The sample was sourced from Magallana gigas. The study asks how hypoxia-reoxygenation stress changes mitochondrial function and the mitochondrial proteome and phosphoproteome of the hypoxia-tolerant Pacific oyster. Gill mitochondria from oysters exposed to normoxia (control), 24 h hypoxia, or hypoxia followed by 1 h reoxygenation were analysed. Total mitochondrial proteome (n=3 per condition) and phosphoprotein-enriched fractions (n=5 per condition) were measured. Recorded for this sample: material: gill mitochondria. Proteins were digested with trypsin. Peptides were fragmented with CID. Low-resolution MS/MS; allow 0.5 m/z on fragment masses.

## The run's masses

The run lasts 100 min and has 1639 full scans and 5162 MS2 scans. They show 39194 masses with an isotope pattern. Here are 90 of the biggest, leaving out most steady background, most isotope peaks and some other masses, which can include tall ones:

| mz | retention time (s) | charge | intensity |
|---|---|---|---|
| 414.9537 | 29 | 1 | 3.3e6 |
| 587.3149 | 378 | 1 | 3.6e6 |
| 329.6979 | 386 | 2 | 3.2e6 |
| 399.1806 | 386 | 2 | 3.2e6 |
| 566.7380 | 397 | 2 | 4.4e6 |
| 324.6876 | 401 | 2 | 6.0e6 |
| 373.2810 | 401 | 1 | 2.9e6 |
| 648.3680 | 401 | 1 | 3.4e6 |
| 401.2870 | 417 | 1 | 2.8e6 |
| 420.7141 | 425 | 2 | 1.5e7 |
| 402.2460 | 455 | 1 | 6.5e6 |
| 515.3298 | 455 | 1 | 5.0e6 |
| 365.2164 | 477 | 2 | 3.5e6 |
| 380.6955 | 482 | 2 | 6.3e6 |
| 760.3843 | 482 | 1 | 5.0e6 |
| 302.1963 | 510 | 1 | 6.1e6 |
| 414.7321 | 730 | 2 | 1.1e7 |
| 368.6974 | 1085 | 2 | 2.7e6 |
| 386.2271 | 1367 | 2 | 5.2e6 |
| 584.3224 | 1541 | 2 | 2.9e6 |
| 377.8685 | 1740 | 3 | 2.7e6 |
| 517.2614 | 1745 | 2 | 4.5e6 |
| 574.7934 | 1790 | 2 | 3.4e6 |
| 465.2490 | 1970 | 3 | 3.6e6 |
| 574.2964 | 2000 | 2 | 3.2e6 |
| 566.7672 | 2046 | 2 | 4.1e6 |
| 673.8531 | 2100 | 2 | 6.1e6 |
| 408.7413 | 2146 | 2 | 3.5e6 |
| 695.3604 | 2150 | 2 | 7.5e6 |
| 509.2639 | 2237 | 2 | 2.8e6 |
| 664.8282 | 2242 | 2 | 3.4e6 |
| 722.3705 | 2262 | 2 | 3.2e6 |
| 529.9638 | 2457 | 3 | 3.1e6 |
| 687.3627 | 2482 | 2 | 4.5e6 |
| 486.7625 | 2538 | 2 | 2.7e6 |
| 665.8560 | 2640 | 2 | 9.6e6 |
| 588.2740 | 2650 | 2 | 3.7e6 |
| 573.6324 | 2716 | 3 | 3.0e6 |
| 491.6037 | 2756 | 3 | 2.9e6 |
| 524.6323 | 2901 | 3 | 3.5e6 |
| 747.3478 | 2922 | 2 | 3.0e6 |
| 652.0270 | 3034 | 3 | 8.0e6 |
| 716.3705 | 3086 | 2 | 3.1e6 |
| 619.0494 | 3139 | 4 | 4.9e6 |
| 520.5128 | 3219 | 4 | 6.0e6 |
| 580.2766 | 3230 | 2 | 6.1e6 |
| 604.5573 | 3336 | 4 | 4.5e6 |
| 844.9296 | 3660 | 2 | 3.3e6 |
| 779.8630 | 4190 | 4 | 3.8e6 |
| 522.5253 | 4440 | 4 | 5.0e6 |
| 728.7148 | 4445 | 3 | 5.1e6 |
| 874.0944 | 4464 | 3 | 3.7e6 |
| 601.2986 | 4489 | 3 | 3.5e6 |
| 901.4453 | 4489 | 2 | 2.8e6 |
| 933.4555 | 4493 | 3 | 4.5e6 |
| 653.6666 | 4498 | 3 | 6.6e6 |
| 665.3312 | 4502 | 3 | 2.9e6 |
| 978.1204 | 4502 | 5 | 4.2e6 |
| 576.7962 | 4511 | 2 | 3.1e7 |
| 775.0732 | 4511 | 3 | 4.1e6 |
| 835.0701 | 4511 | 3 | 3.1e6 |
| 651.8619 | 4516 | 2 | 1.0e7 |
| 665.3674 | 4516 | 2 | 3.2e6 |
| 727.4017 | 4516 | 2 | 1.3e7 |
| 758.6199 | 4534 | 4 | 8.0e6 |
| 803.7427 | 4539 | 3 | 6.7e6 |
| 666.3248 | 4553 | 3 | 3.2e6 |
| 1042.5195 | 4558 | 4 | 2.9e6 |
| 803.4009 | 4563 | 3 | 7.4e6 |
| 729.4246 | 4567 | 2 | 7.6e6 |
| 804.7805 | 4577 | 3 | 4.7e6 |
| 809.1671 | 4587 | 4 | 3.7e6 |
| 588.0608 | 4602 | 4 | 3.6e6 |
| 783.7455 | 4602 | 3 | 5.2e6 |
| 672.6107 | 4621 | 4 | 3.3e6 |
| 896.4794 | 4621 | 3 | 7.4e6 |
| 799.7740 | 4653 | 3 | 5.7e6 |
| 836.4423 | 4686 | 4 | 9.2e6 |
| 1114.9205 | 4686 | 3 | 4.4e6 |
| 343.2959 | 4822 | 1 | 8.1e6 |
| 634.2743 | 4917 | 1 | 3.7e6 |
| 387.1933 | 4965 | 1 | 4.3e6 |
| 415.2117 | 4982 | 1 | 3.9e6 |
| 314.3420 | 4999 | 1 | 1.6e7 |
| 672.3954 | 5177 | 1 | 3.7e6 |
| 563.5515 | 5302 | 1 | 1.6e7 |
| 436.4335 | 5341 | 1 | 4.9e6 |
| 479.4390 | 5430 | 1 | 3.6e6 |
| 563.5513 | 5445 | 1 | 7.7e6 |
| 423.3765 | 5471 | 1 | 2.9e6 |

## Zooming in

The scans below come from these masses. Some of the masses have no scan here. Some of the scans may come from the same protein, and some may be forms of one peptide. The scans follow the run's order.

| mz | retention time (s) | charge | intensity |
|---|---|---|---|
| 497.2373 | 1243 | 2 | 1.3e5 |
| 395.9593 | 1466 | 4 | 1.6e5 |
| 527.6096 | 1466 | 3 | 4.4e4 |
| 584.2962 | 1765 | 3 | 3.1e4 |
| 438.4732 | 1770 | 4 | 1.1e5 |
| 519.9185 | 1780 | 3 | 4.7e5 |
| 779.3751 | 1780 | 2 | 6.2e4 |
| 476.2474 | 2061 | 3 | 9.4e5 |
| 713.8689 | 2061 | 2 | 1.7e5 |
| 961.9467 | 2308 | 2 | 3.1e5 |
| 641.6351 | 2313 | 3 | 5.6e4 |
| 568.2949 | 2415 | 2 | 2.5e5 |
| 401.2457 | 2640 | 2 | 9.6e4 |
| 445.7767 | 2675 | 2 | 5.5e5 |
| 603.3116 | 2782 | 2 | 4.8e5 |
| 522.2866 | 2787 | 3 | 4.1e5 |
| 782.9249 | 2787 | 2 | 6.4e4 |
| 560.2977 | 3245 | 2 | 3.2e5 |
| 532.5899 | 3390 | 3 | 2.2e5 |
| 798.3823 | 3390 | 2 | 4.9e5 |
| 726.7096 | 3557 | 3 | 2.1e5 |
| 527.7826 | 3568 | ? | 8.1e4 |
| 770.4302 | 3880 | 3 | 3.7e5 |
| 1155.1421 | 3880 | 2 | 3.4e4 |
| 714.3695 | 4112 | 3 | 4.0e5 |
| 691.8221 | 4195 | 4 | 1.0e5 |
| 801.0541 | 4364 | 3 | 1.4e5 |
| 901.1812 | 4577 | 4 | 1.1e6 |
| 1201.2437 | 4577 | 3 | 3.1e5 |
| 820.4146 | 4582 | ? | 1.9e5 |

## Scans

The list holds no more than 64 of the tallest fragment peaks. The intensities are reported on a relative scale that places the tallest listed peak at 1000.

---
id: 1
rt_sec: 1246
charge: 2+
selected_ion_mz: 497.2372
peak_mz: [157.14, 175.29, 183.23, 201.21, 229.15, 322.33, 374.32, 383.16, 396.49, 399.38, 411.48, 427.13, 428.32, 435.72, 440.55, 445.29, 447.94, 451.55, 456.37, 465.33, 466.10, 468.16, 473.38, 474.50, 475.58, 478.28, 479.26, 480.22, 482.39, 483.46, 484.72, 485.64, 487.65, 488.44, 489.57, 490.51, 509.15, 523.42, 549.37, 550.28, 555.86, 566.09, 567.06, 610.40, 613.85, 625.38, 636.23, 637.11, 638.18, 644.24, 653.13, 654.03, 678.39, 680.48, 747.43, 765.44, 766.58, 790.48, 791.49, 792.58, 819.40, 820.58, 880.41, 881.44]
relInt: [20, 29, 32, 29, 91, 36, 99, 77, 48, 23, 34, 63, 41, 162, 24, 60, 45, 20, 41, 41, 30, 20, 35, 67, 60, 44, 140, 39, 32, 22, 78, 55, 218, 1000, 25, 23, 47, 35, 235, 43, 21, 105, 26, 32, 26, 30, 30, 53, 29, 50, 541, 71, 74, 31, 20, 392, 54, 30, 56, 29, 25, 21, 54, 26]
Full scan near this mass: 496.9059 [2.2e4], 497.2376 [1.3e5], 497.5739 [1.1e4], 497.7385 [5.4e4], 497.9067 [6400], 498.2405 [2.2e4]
Proposed sequence: IDSEGGLM[+15.9949]R
Confidence: 0.99
Close rivals: none
From: Ras GTPase-activating-like protein IQGAP1 (A0A8W8HRH0, Magallana gigas)
Explained peaks: 157.14 = y1-H2O, 175.29 = y1, 201.21 = a2, 229.15 = b2, 322.33 = y2, 374.32 = y7-H2O++, 445.29 = b4, 488.44 = prec-H2O++, 549.37 = y5, 550.28 = y5 iso1, 678.39 = y6, 747.43 = y7-H2O, 765.44 = y7, 766.58 = y7 iso1, 819.40 = b8, 880.41 = y8, 881.44 = y8 iso1

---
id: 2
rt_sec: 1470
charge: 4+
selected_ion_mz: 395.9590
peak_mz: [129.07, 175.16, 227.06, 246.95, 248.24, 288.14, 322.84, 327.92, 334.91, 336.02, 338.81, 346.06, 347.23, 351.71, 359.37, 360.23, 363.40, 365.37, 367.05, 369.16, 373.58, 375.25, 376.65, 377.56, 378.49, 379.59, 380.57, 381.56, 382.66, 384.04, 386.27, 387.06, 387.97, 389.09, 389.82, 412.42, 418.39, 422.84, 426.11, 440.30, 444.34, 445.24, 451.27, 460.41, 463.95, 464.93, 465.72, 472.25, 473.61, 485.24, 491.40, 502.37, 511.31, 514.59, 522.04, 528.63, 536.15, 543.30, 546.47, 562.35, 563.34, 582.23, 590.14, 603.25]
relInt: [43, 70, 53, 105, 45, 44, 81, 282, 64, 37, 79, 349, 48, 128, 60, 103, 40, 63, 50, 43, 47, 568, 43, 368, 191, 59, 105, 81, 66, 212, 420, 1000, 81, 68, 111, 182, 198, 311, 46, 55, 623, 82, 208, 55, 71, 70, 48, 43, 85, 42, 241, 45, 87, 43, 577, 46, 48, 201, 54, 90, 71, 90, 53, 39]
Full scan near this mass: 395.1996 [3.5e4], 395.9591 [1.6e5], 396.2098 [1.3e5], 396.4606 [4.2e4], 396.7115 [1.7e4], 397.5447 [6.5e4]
Proposed sequence: QTVEAAHAEAERIR
Confidence: 0.99
Close rivals: none
From: Flotillin-2 (CGI_10024320, K1QGA2, Magallana gigas)
Explained peaks: 175.16 = y1, 288.14 = y2, 322.84 = y5++, 351.71 = y9+++, 360.23 = b7-H2O++, 375.25 = y10+++, 418.39 = y11+++, 422.84 = y7++, 444.34 = y3, 445.24 = y3 iso1, 491.40 = y8++, 511.31 = b5-H2O, 562.35 = y10++, 582.23 = b6-H2O

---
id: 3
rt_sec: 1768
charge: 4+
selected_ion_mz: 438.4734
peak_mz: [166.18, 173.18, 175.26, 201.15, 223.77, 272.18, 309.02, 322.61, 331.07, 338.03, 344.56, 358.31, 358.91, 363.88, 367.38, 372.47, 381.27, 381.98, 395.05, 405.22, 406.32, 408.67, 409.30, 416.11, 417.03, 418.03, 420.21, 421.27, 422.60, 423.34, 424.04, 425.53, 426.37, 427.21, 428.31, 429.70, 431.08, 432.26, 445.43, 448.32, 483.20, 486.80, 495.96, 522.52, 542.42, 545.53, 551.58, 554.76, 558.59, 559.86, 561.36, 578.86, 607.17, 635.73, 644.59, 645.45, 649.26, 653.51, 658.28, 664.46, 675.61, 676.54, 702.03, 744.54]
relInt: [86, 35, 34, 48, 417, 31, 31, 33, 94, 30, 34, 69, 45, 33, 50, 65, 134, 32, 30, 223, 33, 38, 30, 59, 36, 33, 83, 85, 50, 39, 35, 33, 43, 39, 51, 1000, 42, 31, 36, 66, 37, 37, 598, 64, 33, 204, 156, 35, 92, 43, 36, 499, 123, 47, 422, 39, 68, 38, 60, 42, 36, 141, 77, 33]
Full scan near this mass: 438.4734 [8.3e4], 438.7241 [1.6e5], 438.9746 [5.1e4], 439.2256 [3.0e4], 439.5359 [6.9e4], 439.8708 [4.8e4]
Proposed sequence: QYKEIVTQAEDDRR
Confidence: 0.99
Close rivals: none
From: Paramyosin (A0A8W8KVL6, Magallana gigas)
Explained peaks: 166.18 = y2++, 175.26 = y1, 223.77 = y3++, 331.07 = y2 or y8+++, 381.27 = b6++ or y6++, 420.21 = b3, 495.96 = y8++ or b8++, 545.53 = y9++, 561.36 = y4, 644.59 = b11-H2O++

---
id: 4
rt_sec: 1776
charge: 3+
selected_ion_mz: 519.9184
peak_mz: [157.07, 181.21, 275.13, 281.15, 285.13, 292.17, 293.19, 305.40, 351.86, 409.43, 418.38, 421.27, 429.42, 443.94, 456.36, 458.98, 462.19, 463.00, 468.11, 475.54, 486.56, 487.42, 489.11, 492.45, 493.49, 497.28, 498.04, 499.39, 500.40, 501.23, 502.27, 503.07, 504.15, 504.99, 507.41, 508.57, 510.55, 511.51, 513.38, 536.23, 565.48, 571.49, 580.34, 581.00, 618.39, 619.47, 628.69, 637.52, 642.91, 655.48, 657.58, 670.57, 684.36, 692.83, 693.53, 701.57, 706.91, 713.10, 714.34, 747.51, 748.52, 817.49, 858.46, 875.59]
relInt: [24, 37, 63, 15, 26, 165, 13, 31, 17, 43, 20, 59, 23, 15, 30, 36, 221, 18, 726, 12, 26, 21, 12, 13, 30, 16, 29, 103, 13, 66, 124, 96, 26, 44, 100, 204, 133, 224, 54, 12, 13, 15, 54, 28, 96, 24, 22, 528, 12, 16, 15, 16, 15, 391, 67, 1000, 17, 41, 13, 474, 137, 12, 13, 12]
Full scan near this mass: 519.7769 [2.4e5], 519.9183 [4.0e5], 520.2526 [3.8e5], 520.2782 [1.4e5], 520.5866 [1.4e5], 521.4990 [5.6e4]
Proposed sequence: GVQNENVDHYVQR
Confidence: 0.99
Close rivals: none
From: Ras GTPase-activating-like protein IQGAP1 (A0A8W8HRH0, Magallana gigas)
Explained peaks: 409.43 = y6++, 458.98 = y7++, 468.11 = y11+++, 580.34 = y9++, 637.52 = y10++, 701.57 = y11++

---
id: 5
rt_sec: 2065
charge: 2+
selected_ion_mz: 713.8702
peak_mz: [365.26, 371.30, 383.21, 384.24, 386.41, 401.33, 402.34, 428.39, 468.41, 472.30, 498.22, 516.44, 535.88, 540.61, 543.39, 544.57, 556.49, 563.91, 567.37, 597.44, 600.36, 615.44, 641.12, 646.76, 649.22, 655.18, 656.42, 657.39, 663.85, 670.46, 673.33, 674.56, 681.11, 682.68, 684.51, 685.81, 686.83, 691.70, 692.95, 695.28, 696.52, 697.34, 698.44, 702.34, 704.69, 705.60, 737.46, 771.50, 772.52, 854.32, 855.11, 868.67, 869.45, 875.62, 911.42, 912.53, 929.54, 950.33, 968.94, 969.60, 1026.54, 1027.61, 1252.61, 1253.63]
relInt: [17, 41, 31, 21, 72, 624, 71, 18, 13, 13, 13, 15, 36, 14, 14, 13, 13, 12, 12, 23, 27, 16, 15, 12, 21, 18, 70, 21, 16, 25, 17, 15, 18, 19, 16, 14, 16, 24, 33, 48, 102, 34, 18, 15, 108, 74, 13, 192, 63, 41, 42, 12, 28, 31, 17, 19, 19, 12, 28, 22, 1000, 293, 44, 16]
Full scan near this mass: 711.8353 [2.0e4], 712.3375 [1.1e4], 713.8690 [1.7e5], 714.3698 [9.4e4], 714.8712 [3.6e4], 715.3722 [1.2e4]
Proposed sequence: INEAIDVRDPER
Confidence: 0.99
Close rivals: none
From: Ras GTPase-activating-like protein IQGAP1 (A0A8W8HRH0, Magallana gigas)
Explained peaks: 383.21 = y3-H2O, 386.41 = y6++, 401.33 = y3, 402.34 = y3 iso1, 535.88 = y9++, 600.36 = y10++, 656.42 = b6, 704.69 = prec-H2O++, 771.50 = y6, 772.52 = y6 iso1, 869.45 = y7-NH3, 1026.54 = b9, 1027.61 = b9 iso1, 1252.61 = b11, 1253.63 = b11 iso1

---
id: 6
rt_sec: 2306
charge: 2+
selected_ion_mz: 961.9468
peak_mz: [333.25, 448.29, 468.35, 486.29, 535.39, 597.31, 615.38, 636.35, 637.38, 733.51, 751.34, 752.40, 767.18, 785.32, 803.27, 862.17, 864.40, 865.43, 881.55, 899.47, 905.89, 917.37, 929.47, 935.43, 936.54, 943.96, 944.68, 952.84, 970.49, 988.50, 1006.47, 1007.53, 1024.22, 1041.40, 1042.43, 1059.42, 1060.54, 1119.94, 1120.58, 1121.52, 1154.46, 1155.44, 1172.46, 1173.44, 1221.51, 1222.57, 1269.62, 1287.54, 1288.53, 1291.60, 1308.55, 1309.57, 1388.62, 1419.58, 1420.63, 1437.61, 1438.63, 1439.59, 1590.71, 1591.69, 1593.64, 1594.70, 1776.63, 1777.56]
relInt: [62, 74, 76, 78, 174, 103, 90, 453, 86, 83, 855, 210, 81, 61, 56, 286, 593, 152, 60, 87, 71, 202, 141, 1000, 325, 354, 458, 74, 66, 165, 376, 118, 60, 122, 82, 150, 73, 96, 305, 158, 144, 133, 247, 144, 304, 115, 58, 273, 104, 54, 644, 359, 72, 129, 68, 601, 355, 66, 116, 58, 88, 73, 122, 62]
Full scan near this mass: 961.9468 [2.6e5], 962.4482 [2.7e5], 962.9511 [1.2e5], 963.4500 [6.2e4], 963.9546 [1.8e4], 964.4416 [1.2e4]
Proposed sequence: LSEGVESTNAALDTSDADK
Confidence: 0.99
Close rivals: none
From: Ras GTPase-activating-like protein IQGAP1 (A0A8W8HRH0, Magallana gigas)
Explained peaks: 333.25 = y3, 448.29 = y4, 486.29 = b5, 535.39 = y5, 597.31 = b6-H2O, 615.38 = b6, 636.35 = y6, 637.38 = y6 iso1, 751.34 = y7, 752.40 = y7 iso1, 785.32 = b8-H2O, 803.27 = b8, 862.17 = y17++, 864.40 = y8, 865.43 = y8 iso1, 899.47 = b9-H2O, 905.89 = y18++, 917.37 = b9, 935.43 = y9, 936.54 = y9 iso1, 952.84 = prec-H2O++, 970.49 = b10-H2O, 988.50 = b10, 1006.47 = y10, 1007.53 = y10 iso1, 1041.40 = b11-H2O, 1059.42 = b11, 1060.54 = b11 iso1, 1120.58 = y11, 1121.52 = y11 iso1, 1172.46 = b12, 1173.44 = b12 iso1, 1221.51 = y12, 1222.57 = y12 iso1, 1269.62 = b13-H2O, 1287.54 = b13, 1288.53 = b13 iso1, 1291.60 = y13-NH3, 1308.55 = y13, 1309.57 = y13 iso1, 1388.62 = b14, 1419.58 = y14-H2O, 1437.61 = y14, 1438.63 = y14 iso1, 1590.71 = b16, 1591.69 = b16 iso1, 1593.64 = y16, 1594.70 = y16 iso1, 1776.63 = b18, 1777.56 = b18 iso1

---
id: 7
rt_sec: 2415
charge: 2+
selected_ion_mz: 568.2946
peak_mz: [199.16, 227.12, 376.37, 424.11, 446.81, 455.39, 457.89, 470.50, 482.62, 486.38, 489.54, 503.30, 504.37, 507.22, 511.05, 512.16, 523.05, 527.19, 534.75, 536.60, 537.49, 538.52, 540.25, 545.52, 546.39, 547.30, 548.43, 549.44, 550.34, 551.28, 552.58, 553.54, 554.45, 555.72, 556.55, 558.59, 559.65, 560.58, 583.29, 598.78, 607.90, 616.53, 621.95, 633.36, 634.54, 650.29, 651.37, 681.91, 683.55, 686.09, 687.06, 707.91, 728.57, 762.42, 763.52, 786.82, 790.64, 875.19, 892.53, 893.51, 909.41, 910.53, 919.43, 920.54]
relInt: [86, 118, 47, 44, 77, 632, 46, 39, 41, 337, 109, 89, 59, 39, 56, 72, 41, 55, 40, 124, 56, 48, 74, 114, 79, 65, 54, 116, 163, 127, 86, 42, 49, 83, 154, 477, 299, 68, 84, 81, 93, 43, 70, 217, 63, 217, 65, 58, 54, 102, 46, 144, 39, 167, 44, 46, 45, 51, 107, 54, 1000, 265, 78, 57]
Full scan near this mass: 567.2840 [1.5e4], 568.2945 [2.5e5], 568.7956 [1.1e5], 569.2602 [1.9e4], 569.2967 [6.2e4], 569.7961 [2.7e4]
Proposed sequence: LIFEM[+15.9949]PQNK
Confidence: 0.99
Close rivals: none
From: Ras GTPase-activating-like protein IQGAP1 (A0A8W8HRH0, Magallana gigas)
Explained peaks: 199.16 = a2, 227.12 = b2, 455.39 = y7++, 486.38 = y4, 503.30 = b4, 633.36 = y5, 634.54 = y5 iso1, 650.29 = b5, 651.37 = b5 iso1, 762.42 = y6, 763.52 = y6 iso1, 909.41 = y7, 910.53 = y7 iso1

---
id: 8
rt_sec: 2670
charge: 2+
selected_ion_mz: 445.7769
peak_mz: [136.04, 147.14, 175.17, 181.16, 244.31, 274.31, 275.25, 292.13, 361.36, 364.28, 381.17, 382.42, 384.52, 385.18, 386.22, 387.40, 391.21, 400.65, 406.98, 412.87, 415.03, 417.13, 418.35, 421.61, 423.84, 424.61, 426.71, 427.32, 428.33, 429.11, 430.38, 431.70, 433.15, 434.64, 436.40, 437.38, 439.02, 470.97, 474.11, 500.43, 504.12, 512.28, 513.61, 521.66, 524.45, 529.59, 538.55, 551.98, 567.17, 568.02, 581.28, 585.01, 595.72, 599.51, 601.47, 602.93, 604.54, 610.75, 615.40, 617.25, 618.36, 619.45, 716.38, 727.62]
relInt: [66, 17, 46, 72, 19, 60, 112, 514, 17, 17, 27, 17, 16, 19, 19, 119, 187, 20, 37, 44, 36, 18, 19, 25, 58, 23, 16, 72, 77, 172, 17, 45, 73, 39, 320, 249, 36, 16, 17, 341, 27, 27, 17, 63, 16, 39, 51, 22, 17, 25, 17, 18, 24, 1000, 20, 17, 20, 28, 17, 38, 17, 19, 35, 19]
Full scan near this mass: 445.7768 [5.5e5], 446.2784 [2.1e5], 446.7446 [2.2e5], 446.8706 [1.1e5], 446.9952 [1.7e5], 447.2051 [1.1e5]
Proposed sequence: YQVLLVR
Confidence: 0.99
Close rivals: none
From: Ras GTPase-activating-like protein IQGAP1 (A0A8W8HRH0, Magallana gigas)
Explained peaks: 175.17 = y1, 275.25 = b2-NH3, 292.13 = b2, 387.40 = y3, 391.21 = b3, 436.40 = prec-H2O++, 500.43 = y4, 599.51 = y5

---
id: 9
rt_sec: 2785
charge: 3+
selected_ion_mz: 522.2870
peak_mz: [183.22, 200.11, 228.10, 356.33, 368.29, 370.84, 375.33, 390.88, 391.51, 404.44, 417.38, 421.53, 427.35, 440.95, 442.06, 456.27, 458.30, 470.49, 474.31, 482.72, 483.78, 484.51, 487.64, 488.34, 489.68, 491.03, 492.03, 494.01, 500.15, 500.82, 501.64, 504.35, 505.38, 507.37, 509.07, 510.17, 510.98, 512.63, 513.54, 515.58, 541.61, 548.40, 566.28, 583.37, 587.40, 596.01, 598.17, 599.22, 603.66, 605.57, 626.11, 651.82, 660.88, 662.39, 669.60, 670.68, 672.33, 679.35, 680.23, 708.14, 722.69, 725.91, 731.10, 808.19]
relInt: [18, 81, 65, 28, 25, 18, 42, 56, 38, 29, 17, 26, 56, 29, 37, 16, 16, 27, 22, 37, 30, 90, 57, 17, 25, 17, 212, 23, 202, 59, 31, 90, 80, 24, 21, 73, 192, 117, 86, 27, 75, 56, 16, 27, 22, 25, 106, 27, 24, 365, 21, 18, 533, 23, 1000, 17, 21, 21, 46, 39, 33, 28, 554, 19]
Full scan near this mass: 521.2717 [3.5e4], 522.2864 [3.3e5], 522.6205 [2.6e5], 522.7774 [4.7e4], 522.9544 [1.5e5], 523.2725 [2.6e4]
Proposed sequence: NLQNLELHEVVTR
Confidence: 0.99
Close rivals: none
From: Ras GTPase-activating-like protein IQGAP1 (A0A8W8HRH0, Magallana gigas)
Explained peaks: 200.11 = a2, 228.10 = b2, 356.33 = b3, 375.33 = y3, 427.35 = y7++, 474.31 = y4, 484.51 = y12+++, 492.03 = y8++, 548.40 = y9++, 583.37 = b5, 605.57 = y10++, 669.60 = y11++, 725.91 = y12++

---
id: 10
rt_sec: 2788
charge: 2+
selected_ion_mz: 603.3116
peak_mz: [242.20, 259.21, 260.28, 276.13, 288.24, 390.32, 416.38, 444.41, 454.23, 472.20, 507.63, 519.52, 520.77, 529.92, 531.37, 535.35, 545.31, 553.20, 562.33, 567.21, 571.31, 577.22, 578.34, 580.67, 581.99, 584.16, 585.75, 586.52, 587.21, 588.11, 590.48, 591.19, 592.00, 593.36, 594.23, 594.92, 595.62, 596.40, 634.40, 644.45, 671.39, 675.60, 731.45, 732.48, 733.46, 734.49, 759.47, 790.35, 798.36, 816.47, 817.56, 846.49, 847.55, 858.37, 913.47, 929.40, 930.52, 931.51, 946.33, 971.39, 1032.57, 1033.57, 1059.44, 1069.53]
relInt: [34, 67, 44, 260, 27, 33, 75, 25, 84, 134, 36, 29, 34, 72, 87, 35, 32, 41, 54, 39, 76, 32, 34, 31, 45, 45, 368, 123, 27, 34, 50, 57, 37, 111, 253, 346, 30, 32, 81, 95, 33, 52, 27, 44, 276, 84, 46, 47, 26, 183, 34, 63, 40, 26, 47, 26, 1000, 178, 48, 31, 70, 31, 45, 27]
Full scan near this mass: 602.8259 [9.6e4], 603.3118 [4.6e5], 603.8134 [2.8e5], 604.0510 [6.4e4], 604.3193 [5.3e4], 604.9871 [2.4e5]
Proposed sequence: FQNGDIDGVLK
Confidence: 0.99
Close rivals: none
From: PEST proteolytic signal-containing nuclear protein (CGI_10014314, K1QHH8, Magallana gigas)
Explained peaks: 242.20 = y2-H2O, 259.21 = b2-NH3, 260.28 = y2, 276.13 = b2, 390.32 = b3, 416.38 = y4, 531.37 = y5, 545.31 = b5-NH3, 562.33 = b5, 594.23 = prec-H2O++, 644.45 = y6, 759.47 = y7, 790.35 = b7, 816.47 = y8, 817.56 = y8 iso1, 913.47 = y9-NH3, 929.40 = b9-NH3, 930.52 = y9, 931.51 = y9 iso1

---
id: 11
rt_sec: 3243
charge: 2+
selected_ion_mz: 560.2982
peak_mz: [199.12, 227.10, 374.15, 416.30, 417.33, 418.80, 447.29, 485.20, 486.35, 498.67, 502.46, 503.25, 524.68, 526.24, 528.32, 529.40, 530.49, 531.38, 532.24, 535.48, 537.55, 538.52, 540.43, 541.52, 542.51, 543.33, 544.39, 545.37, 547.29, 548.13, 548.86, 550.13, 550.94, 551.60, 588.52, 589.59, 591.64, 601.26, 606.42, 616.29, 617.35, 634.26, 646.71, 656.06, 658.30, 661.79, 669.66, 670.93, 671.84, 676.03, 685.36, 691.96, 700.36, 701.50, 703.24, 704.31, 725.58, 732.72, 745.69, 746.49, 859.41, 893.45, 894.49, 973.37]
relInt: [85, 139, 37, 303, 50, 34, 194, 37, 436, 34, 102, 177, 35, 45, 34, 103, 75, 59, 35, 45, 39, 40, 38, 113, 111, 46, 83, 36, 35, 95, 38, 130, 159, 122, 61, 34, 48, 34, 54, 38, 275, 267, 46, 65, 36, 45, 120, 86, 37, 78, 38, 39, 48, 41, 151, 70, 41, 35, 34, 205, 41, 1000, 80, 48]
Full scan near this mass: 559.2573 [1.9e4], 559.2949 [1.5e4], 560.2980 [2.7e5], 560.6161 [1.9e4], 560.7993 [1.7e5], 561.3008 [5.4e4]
Relative to scan 7, the neutral mass is about 15.99 Da lighter. The peaks in common include scan 7's b2, b4 and y4. Moved by the same mass, divided by the ion's charge: scan 7's b5 to 634.26, y5 to 617.35, y6 to 746.49, y7 to 893.45, y7++ to 447.29.
Proposed sequence: LIFEMPQNK
Confidence: 0.99
Close rivals: none
From: Ras GTPase-activating-like protein IQGAP1 (A0A8W8HRH0, Magallana gigas)
Explained peaks: 199.12 = a2, 227.10 = b2, 447.29 = y7++, 486.35 = y4, 503.25 = b4, 551.60 = prec-H2O++, 616.29 = b5-H2O, 617.35 = y5, 634.26 = b5, 746.49 = y6, 859.41 = b7, 893.45 = y7, 894.49 = y7 iso1, 973.37 = b8

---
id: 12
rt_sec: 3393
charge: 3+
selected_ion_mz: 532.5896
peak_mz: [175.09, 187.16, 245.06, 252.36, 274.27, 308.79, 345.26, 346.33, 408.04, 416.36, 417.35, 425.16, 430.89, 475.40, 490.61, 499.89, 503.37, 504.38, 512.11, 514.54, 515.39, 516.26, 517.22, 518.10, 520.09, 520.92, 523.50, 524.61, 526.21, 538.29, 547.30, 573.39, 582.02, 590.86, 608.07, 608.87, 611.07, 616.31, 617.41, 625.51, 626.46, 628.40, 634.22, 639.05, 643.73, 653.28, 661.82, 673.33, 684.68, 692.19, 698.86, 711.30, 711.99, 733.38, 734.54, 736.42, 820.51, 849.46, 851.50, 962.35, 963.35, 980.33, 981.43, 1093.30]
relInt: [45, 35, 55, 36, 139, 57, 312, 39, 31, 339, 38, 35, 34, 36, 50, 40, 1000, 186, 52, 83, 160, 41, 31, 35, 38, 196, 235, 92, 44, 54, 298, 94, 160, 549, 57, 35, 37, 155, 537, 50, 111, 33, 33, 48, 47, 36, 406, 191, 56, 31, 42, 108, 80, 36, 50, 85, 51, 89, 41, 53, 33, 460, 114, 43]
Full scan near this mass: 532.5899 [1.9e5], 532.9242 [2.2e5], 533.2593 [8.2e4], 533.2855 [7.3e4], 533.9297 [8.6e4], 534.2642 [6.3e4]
Proposed sequence: QSELDYDEISAAVR
Confidence: 0.99
Close rivals: none
From: Ras GTPase-activating-like protein IQGAP1 (A0A8W8HRH0, Magallana gigas)
Explained peaks: 252.36 = y5++, 274.27 = y2, 308.79 = y6++, 345.26 = y3 or b3, 416.36 = y4, 430.89 = y8++, 503.37 = y5, 504.38 = y5 iso1, 538.29 = b9-H2O++, 547.30 = b9++, 573.39 = b5, 582.02 = b10-H2O++, 590.86 = b10++, 616.31 = y6, 617.41 = b11-H2O++ or y11-H2O++, 626.46 = b11++ or y11++, 661.82 = b12++, 711.30 = b13++, 734.54 = y13++, 736.42 = b6, 851.50 = b7, 980.33 = b8, 981.43 = b8 iso1

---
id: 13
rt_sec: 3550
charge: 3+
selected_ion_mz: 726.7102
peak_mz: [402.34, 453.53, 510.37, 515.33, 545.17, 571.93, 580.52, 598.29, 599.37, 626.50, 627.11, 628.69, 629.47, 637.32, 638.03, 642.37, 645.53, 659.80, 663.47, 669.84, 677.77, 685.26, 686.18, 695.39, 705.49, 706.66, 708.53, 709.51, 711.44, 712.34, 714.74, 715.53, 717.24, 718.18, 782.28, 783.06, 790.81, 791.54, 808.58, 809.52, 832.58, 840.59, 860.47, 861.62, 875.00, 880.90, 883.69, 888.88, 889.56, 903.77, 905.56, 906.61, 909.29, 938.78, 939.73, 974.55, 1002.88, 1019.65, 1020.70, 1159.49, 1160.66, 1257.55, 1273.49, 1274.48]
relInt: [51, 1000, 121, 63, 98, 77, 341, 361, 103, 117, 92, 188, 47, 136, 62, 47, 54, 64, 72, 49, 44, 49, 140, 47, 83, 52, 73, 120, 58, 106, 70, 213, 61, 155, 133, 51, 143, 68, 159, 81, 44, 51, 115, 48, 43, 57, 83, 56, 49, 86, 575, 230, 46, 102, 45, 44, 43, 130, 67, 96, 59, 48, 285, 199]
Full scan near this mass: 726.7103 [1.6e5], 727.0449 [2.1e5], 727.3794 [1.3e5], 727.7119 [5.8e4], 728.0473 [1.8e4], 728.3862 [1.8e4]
Proposed sequence: HDYVTLMNNANPPLPVVQR
Confidence: 0.99
Close rivals: none
From: Ras GTPase-activating-like protein IQGAP1 (A0A8W8HRH0, Magallana gigas)
Explained peaks: 402.34 = y3, 453.53 = y8++, 510.37 = y9++, 515.33 = b4, 545.17 = b9++, 580.52 = b10++, 598.29 = y5, 599.37 = y5 iso1, 637.32 = b11++, 659.80 = y12++, 686.18 = b12++, 790.81 = b14++, 808.58 = y7, 809.52 = y7 iso1, 860.47 = b7, 861.62 = b7 iso1, 888.88 = b16++, 905.56 = y8, 906.61 = y8 iso1, 938.78 = b17++, 974.55 = b8, 1019.65 = y9, 1020.70 = y9 iso1, 1159.49 = b10, 1160.66 = b10 iso1, 1273.49 = b11, 1274.48 = b11 iso1

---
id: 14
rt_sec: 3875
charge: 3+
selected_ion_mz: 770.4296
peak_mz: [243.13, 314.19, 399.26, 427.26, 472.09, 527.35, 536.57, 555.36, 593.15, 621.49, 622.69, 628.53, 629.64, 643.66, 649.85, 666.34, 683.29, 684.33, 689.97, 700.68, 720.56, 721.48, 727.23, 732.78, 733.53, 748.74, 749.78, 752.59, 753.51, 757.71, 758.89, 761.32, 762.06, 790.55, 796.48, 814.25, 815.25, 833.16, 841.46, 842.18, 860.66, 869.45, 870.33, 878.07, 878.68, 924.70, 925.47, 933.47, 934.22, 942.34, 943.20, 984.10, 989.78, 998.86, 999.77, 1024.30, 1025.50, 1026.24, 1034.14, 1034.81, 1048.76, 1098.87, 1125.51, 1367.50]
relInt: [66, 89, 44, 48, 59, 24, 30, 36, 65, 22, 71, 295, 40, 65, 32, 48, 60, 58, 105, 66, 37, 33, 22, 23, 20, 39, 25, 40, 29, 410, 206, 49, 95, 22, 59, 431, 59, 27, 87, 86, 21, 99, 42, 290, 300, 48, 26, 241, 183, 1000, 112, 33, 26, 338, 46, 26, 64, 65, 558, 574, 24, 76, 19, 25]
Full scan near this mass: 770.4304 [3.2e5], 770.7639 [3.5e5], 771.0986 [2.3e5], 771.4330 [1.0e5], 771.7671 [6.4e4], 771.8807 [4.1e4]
Proposed sequence: IEAIQQINNTIEKGEPGLTLK
Confidence: 0.99
Close rivals: none
From: a variant or close relative of Ras GTPase-activating-like protein IQGAP1 (A0A8W8HRH0, Magallana gigas)
Explained peaks: 314.19 = b3, 427.26 = b4, 536.57 = y10++, 555.36 = b5, 628.53 = y6 or y17+++, 643.66 = y12++, 683.29 = b6, 689.97 = y19+++, 700.68 = y13++, 757.71 = y14++, 814.25 = y15++ or y8, 841.46 = b15++, 869.45 = y16-NH3++ or y16-H2O++, 878.07 = y16++, 933.47 = y17-NH3++ or y17-H2O++, 942.34 = y17++ or y9, 998.86 = y18++, 1034.14 = y19++, 1098.87 = y20++, 1125.51 = b10

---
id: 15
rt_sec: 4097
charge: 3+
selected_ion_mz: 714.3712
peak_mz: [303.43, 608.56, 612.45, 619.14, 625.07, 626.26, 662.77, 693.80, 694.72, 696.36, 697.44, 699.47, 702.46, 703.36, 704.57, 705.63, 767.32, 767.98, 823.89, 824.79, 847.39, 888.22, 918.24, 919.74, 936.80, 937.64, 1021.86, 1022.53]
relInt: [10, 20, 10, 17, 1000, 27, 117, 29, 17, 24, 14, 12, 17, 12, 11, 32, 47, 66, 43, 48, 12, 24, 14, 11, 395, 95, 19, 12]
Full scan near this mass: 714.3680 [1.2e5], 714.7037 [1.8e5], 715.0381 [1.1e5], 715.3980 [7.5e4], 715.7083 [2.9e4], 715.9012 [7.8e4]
Proposed sequence: VGLPQIFYPETTDVYDRK
Confidence: 0.90
Close rivals: none
From: Ras GTPase-activating-like protein IQGAP1 (A0A8W8HRH0, Magallana gigas)
Explained peaks: 625.07 = y15+++, 662.77 = y16+++, 693.80 = y11++, 767.32 = y12++, 823.89 = y13++, 888.22 = y14++, 936.80 = y15++

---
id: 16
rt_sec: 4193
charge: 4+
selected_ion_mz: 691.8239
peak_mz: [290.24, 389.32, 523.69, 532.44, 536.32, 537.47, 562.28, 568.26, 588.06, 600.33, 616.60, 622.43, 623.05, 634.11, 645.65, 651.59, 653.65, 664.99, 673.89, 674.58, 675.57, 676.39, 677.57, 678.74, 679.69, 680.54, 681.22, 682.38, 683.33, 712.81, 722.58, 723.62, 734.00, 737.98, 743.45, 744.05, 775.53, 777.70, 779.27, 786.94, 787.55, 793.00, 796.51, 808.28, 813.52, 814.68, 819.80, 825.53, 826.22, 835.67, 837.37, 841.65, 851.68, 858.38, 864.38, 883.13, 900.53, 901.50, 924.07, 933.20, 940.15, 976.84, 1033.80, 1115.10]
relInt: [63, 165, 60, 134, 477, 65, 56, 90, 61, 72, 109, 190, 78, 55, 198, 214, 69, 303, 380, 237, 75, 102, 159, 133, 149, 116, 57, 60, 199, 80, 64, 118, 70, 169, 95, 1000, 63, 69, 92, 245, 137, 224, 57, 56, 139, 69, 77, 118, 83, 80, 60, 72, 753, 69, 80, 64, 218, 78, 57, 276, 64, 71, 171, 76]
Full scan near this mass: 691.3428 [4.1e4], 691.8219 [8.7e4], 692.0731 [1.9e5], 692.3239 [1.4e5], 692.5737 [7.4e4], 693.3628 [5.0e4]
Proposed sequence: THDIREFQATFPEEYSNYFVDR
Confidence: 0.99
Close rivals: none
From: Uncharacterized protein (A0A8W8KUM3, Magallana gigas)
Explained peaks: 290.24 = y2, 389.32 = y3, 532.44 = y8++, 536.32 = y4, 537.47 = y4 iso1, 568.26 = b14+++, 600.33 = b10++, 622.43 = b15+++, 651.59 = b16+++, 664.99 = b11-H2O++, 673.89 = b11++, 682.38 = y5-NH3, 722.58 = b12++, 744.05 = b18+++, 786.94 = b13++, 793.00 = b19+++, 796.51 = y6-NH3, 813.52 = y6, 814.68 = y6 iso1, 851.68 = b14++, 900.53 = y7, 901.50 = y7 iso1, 933.20 = b15++, 1033.80 = b17++, 1115.10 = b18++

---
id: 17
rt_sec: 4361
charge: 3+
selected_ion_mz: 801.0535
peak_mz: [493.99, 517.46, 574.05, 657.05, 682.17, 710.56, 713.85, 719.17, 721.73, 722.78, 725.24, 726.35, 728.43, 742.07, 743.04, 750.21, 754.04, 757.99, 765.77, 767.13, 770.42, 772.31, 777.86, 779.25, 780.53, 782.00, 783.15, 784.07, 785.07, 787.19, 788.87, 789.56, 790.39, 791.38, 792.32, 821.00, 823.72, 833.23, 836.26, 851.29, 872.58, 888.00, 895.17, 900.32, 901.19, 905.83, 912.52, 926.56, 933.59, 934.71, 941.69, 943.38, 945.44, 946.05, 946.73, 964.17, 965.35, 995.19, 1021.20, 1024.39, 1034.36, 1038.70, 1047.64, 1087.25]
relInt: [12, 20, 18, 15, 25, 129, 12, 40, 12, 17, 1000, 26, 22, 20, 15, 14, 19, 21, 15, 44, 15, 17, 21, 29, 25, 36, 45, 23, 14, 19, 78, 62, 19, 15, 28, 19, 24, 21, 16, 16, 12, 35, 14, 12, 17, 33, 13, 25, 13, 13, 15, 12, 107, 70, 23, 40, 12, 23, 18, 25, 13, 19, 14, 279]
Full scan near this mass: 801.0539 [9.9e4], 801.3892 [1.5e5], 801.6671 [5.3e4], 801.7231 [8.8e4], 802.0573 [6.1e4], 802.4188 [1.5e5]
Proposed sequence: EVPSVDELLGTDLPEDEEMRK
Confidence: 0.99
Close rivals: none
From: Ras GTPase-activating-like protein IQGAP1 (A0A8W8HRH0, Magallana gigas)
Explained peaks: 710.56 = y12++, 725.24 = y19+++, 767.13 = y13++, 888.00 = y15++, 945.44 = y16++, 995.19 = y17++, 1087.25 = y19++

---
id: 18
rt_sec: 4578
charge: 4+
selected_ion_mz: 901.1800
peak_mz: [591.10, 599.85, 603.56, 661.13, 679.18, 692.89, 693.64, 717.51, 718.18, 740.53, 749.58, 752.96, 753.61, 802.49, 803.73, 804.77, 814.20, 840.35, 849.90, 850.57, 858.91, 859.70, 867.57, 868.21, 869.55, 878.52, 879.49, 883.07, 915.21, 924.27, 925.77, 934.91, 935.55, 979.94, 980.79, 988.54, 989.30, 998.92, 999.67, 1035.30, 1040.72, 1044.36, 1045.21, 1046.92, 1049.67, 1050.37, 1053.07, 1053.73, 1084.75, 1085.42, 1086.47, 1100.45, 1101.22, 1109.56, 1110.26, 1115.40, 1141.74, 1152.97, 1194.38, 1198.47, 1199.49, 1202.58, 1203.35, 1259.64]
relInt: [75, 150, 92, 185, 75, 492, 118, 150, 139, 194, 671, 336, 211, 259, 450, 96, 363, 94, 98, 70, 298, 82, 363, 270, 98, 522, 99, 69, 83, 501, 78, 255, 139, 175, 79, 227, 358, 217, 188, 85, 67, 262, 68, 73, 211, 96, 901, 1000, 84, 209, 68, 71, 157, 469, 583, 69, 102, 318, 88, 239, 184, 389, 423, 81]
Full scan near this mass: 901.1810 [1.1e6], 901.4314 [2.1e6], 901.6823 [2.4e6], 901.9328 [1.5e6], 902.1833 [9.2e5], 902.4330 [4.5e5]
Proposed sequence: SEGHTDEEAELWLEEIQTAIDNANKDAQFGLK
Confidence: 0.99
Close rivals: none
From: Ras GTPase-activating-like protein IQGAP1 (A0A8W8HRH0, Magallana gigas)
Explained peaks: 599.85 = b11++, 603.56 = y11++, 661.13 = y12++, 692.89 = b12++, 717.51 = y13++, 749.58 = b13++, 752.96 = y14++, 814.20 = b14++, 867.57 = y16++, 878.52 = b15++, 883.07 = y23+++, 924.27 = y17++, 934.91 = b16++, 988.54 = y18++, 998.92 = b17++, 1046.92 = b28+++, 1049.67 = b18++, 1053.07 = y19++, 1085.42 = b10, 1086.47 = b10 iso1, 1109.56 = y20++, 1141.74 = b20++, 1198.47 = b11, 1199.49 = b11 iso1, 1202.58 = y21++, 1259.64 = y22++

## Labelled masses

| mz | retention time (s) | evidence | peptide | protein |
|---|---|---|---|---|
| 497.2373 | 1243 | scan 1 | IDSEGGLM[+15.9949]R | Ras GTPase-activating-like protein IQGAP1 (A0A8W8HRH0) |
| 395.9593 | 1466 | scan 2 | QTVEAAHAEAERIR | Flotillin-2 (K1QGA2) |
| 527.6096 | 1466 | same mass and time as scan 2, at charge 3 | QTVEAAHAEAERIR | Flotillin-2 (K1QGA2) |
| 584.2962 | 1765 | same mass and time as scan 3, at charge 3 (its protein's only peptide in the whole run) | QYKEIVTQAEDDRR | Paramyosin (A0A8W8KVL6) (rests on one peptide) |
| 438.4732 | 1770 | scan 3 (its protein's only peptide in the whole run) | QYKEIVTQAEDDRR | Paramyosin (A0A8W8KVL6) (rests on one peptide) |
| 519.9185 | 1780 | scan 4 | GVQNENVDHYVQR | Ras GTPase-activating-like protein IQGAP1 (A0A8W8HRH0) |
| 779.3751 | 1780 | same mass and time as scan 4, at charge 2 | GVQNENVDHYVQR | Ras GTPase-activating-like protein IQGAP1 (A0A8W8HRH0) |
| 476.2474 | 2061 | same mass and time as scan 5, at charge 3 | INEAIDVRDPER | Ras GTPase-activating-like protein IQGAP1 (A0A8W8HRH0) |
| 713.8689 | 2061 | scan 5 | INEAIDVRDPER | Ras GTPase-activating-like protein IQGAP1 (A0A8W8HRH0) |
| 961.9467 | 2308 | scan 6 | LSEGVESTNAALDTSDADK | Ras GTPase-activating-like protein IQGAP1 (A0A8W8HRH0) |
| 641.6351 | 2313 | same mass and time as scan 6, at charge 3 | LSEGVESTNAALDTSDADK | Ras GTPase-activating-like protein IQGAP1 (A0A8W8HRH0) |
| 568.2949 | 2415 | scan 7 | LIFEM[+15.9949]PQNK | Ras GTPase-activating-like protein IQGAP1 (A0A8W8HRH0) |
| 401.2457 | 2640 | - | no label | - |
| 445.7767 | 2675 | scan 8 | YQVLLVR | Ras GTPase-activating-like protein IQGAP1 (A0A8W8HRH0) |
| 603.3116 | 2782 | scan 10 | FQNGDIDGVLK | PEST proteolytic signal-containing nuclear protein (K1QHH8) |
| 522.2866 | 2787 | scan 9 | NLQNLELHEVVTR | Ras GTPase-activating-like protein IQGAP1 (A0A8W8HRH0) |
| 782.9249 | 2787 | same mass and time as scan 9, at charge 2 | NLQNLELHEVVTR | Ras GTPase-activating-like protein IQGAP1 (A0A8W8HRH0) |
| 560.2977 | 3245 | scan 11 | LIFEMPQNK | Ras GTPase-activating-like protein IQGAP1 (A0A8W8HRH0) |
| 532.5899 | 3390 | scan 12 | QSELDYDEISAAVR | Ras GTPase-activating-like protein IQGAP1 (A0A8W8HRH0) |
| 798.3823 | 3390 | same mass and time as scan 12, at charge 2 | QSELDYDEISAAVR | Ras GTPase-activating-like protein IQGAP1 (A0A8W8HRH0) |
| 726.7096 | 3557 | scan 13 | HDYVTLMNNANPPLPVVQR | Ras GTPase-activating-like protein IQGAP1 (A0A8W8HRH0) |
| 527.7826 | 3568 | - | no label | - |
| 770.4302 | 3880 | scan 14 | IEAIQQINNTIEKGEPGLTLK | a variant or close relative of Ras GTPase-activating-like protein IQGAP1 (A0A8W8HRH0) |
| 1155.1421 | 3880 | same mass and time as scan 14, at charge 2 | IEAIQQINNTIEKGEPGLTLK | a variant or close relative of Ras GTPase-activating-like protein IQGAP1 (A0A8W8HRH0) |
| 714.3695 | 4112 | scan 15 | VGLPQIFYPETTDVYDRK | Ras GTPase-activating-like protein IQGAP1 (A0A8W8HRH0) |
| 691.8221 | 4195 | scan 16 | THDIREFQATFPEEYSNYFVDR | Uncharacterized protein (A0A8W8KUM3) |
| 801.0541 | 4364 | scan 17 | EVPSVDELLGTDLPEDEEMRK | Ras GTPase-activating-like protein IQGAP1 (A0A8W8HRH0) |
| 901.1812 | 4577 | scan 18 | SEGHTDEEAELWLEEIQTAIDNANKDAQFGLK | Ras GTPase-activating-like protein IQGAP1 (A0A8W8HRH0) |
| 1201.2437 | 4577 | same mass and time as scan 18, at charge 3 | SEGHTDEEAELWLEEIQTAIDNANKDAQFGLK | Ras GTPase-activating-like protein IQGAP1 (A0A8W8HRH0) |
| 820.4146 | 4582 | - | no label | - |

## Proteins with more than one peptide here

- Scans 1, 4, 5, 6, 7, 8, 9, 11, 12, 13, 14, 15, 17 and 18: 13 peptides of Ras GTPase-activating-like protein IQGAP1 (A0A8W8HRH0, Magallana gigas) or of its close relatives.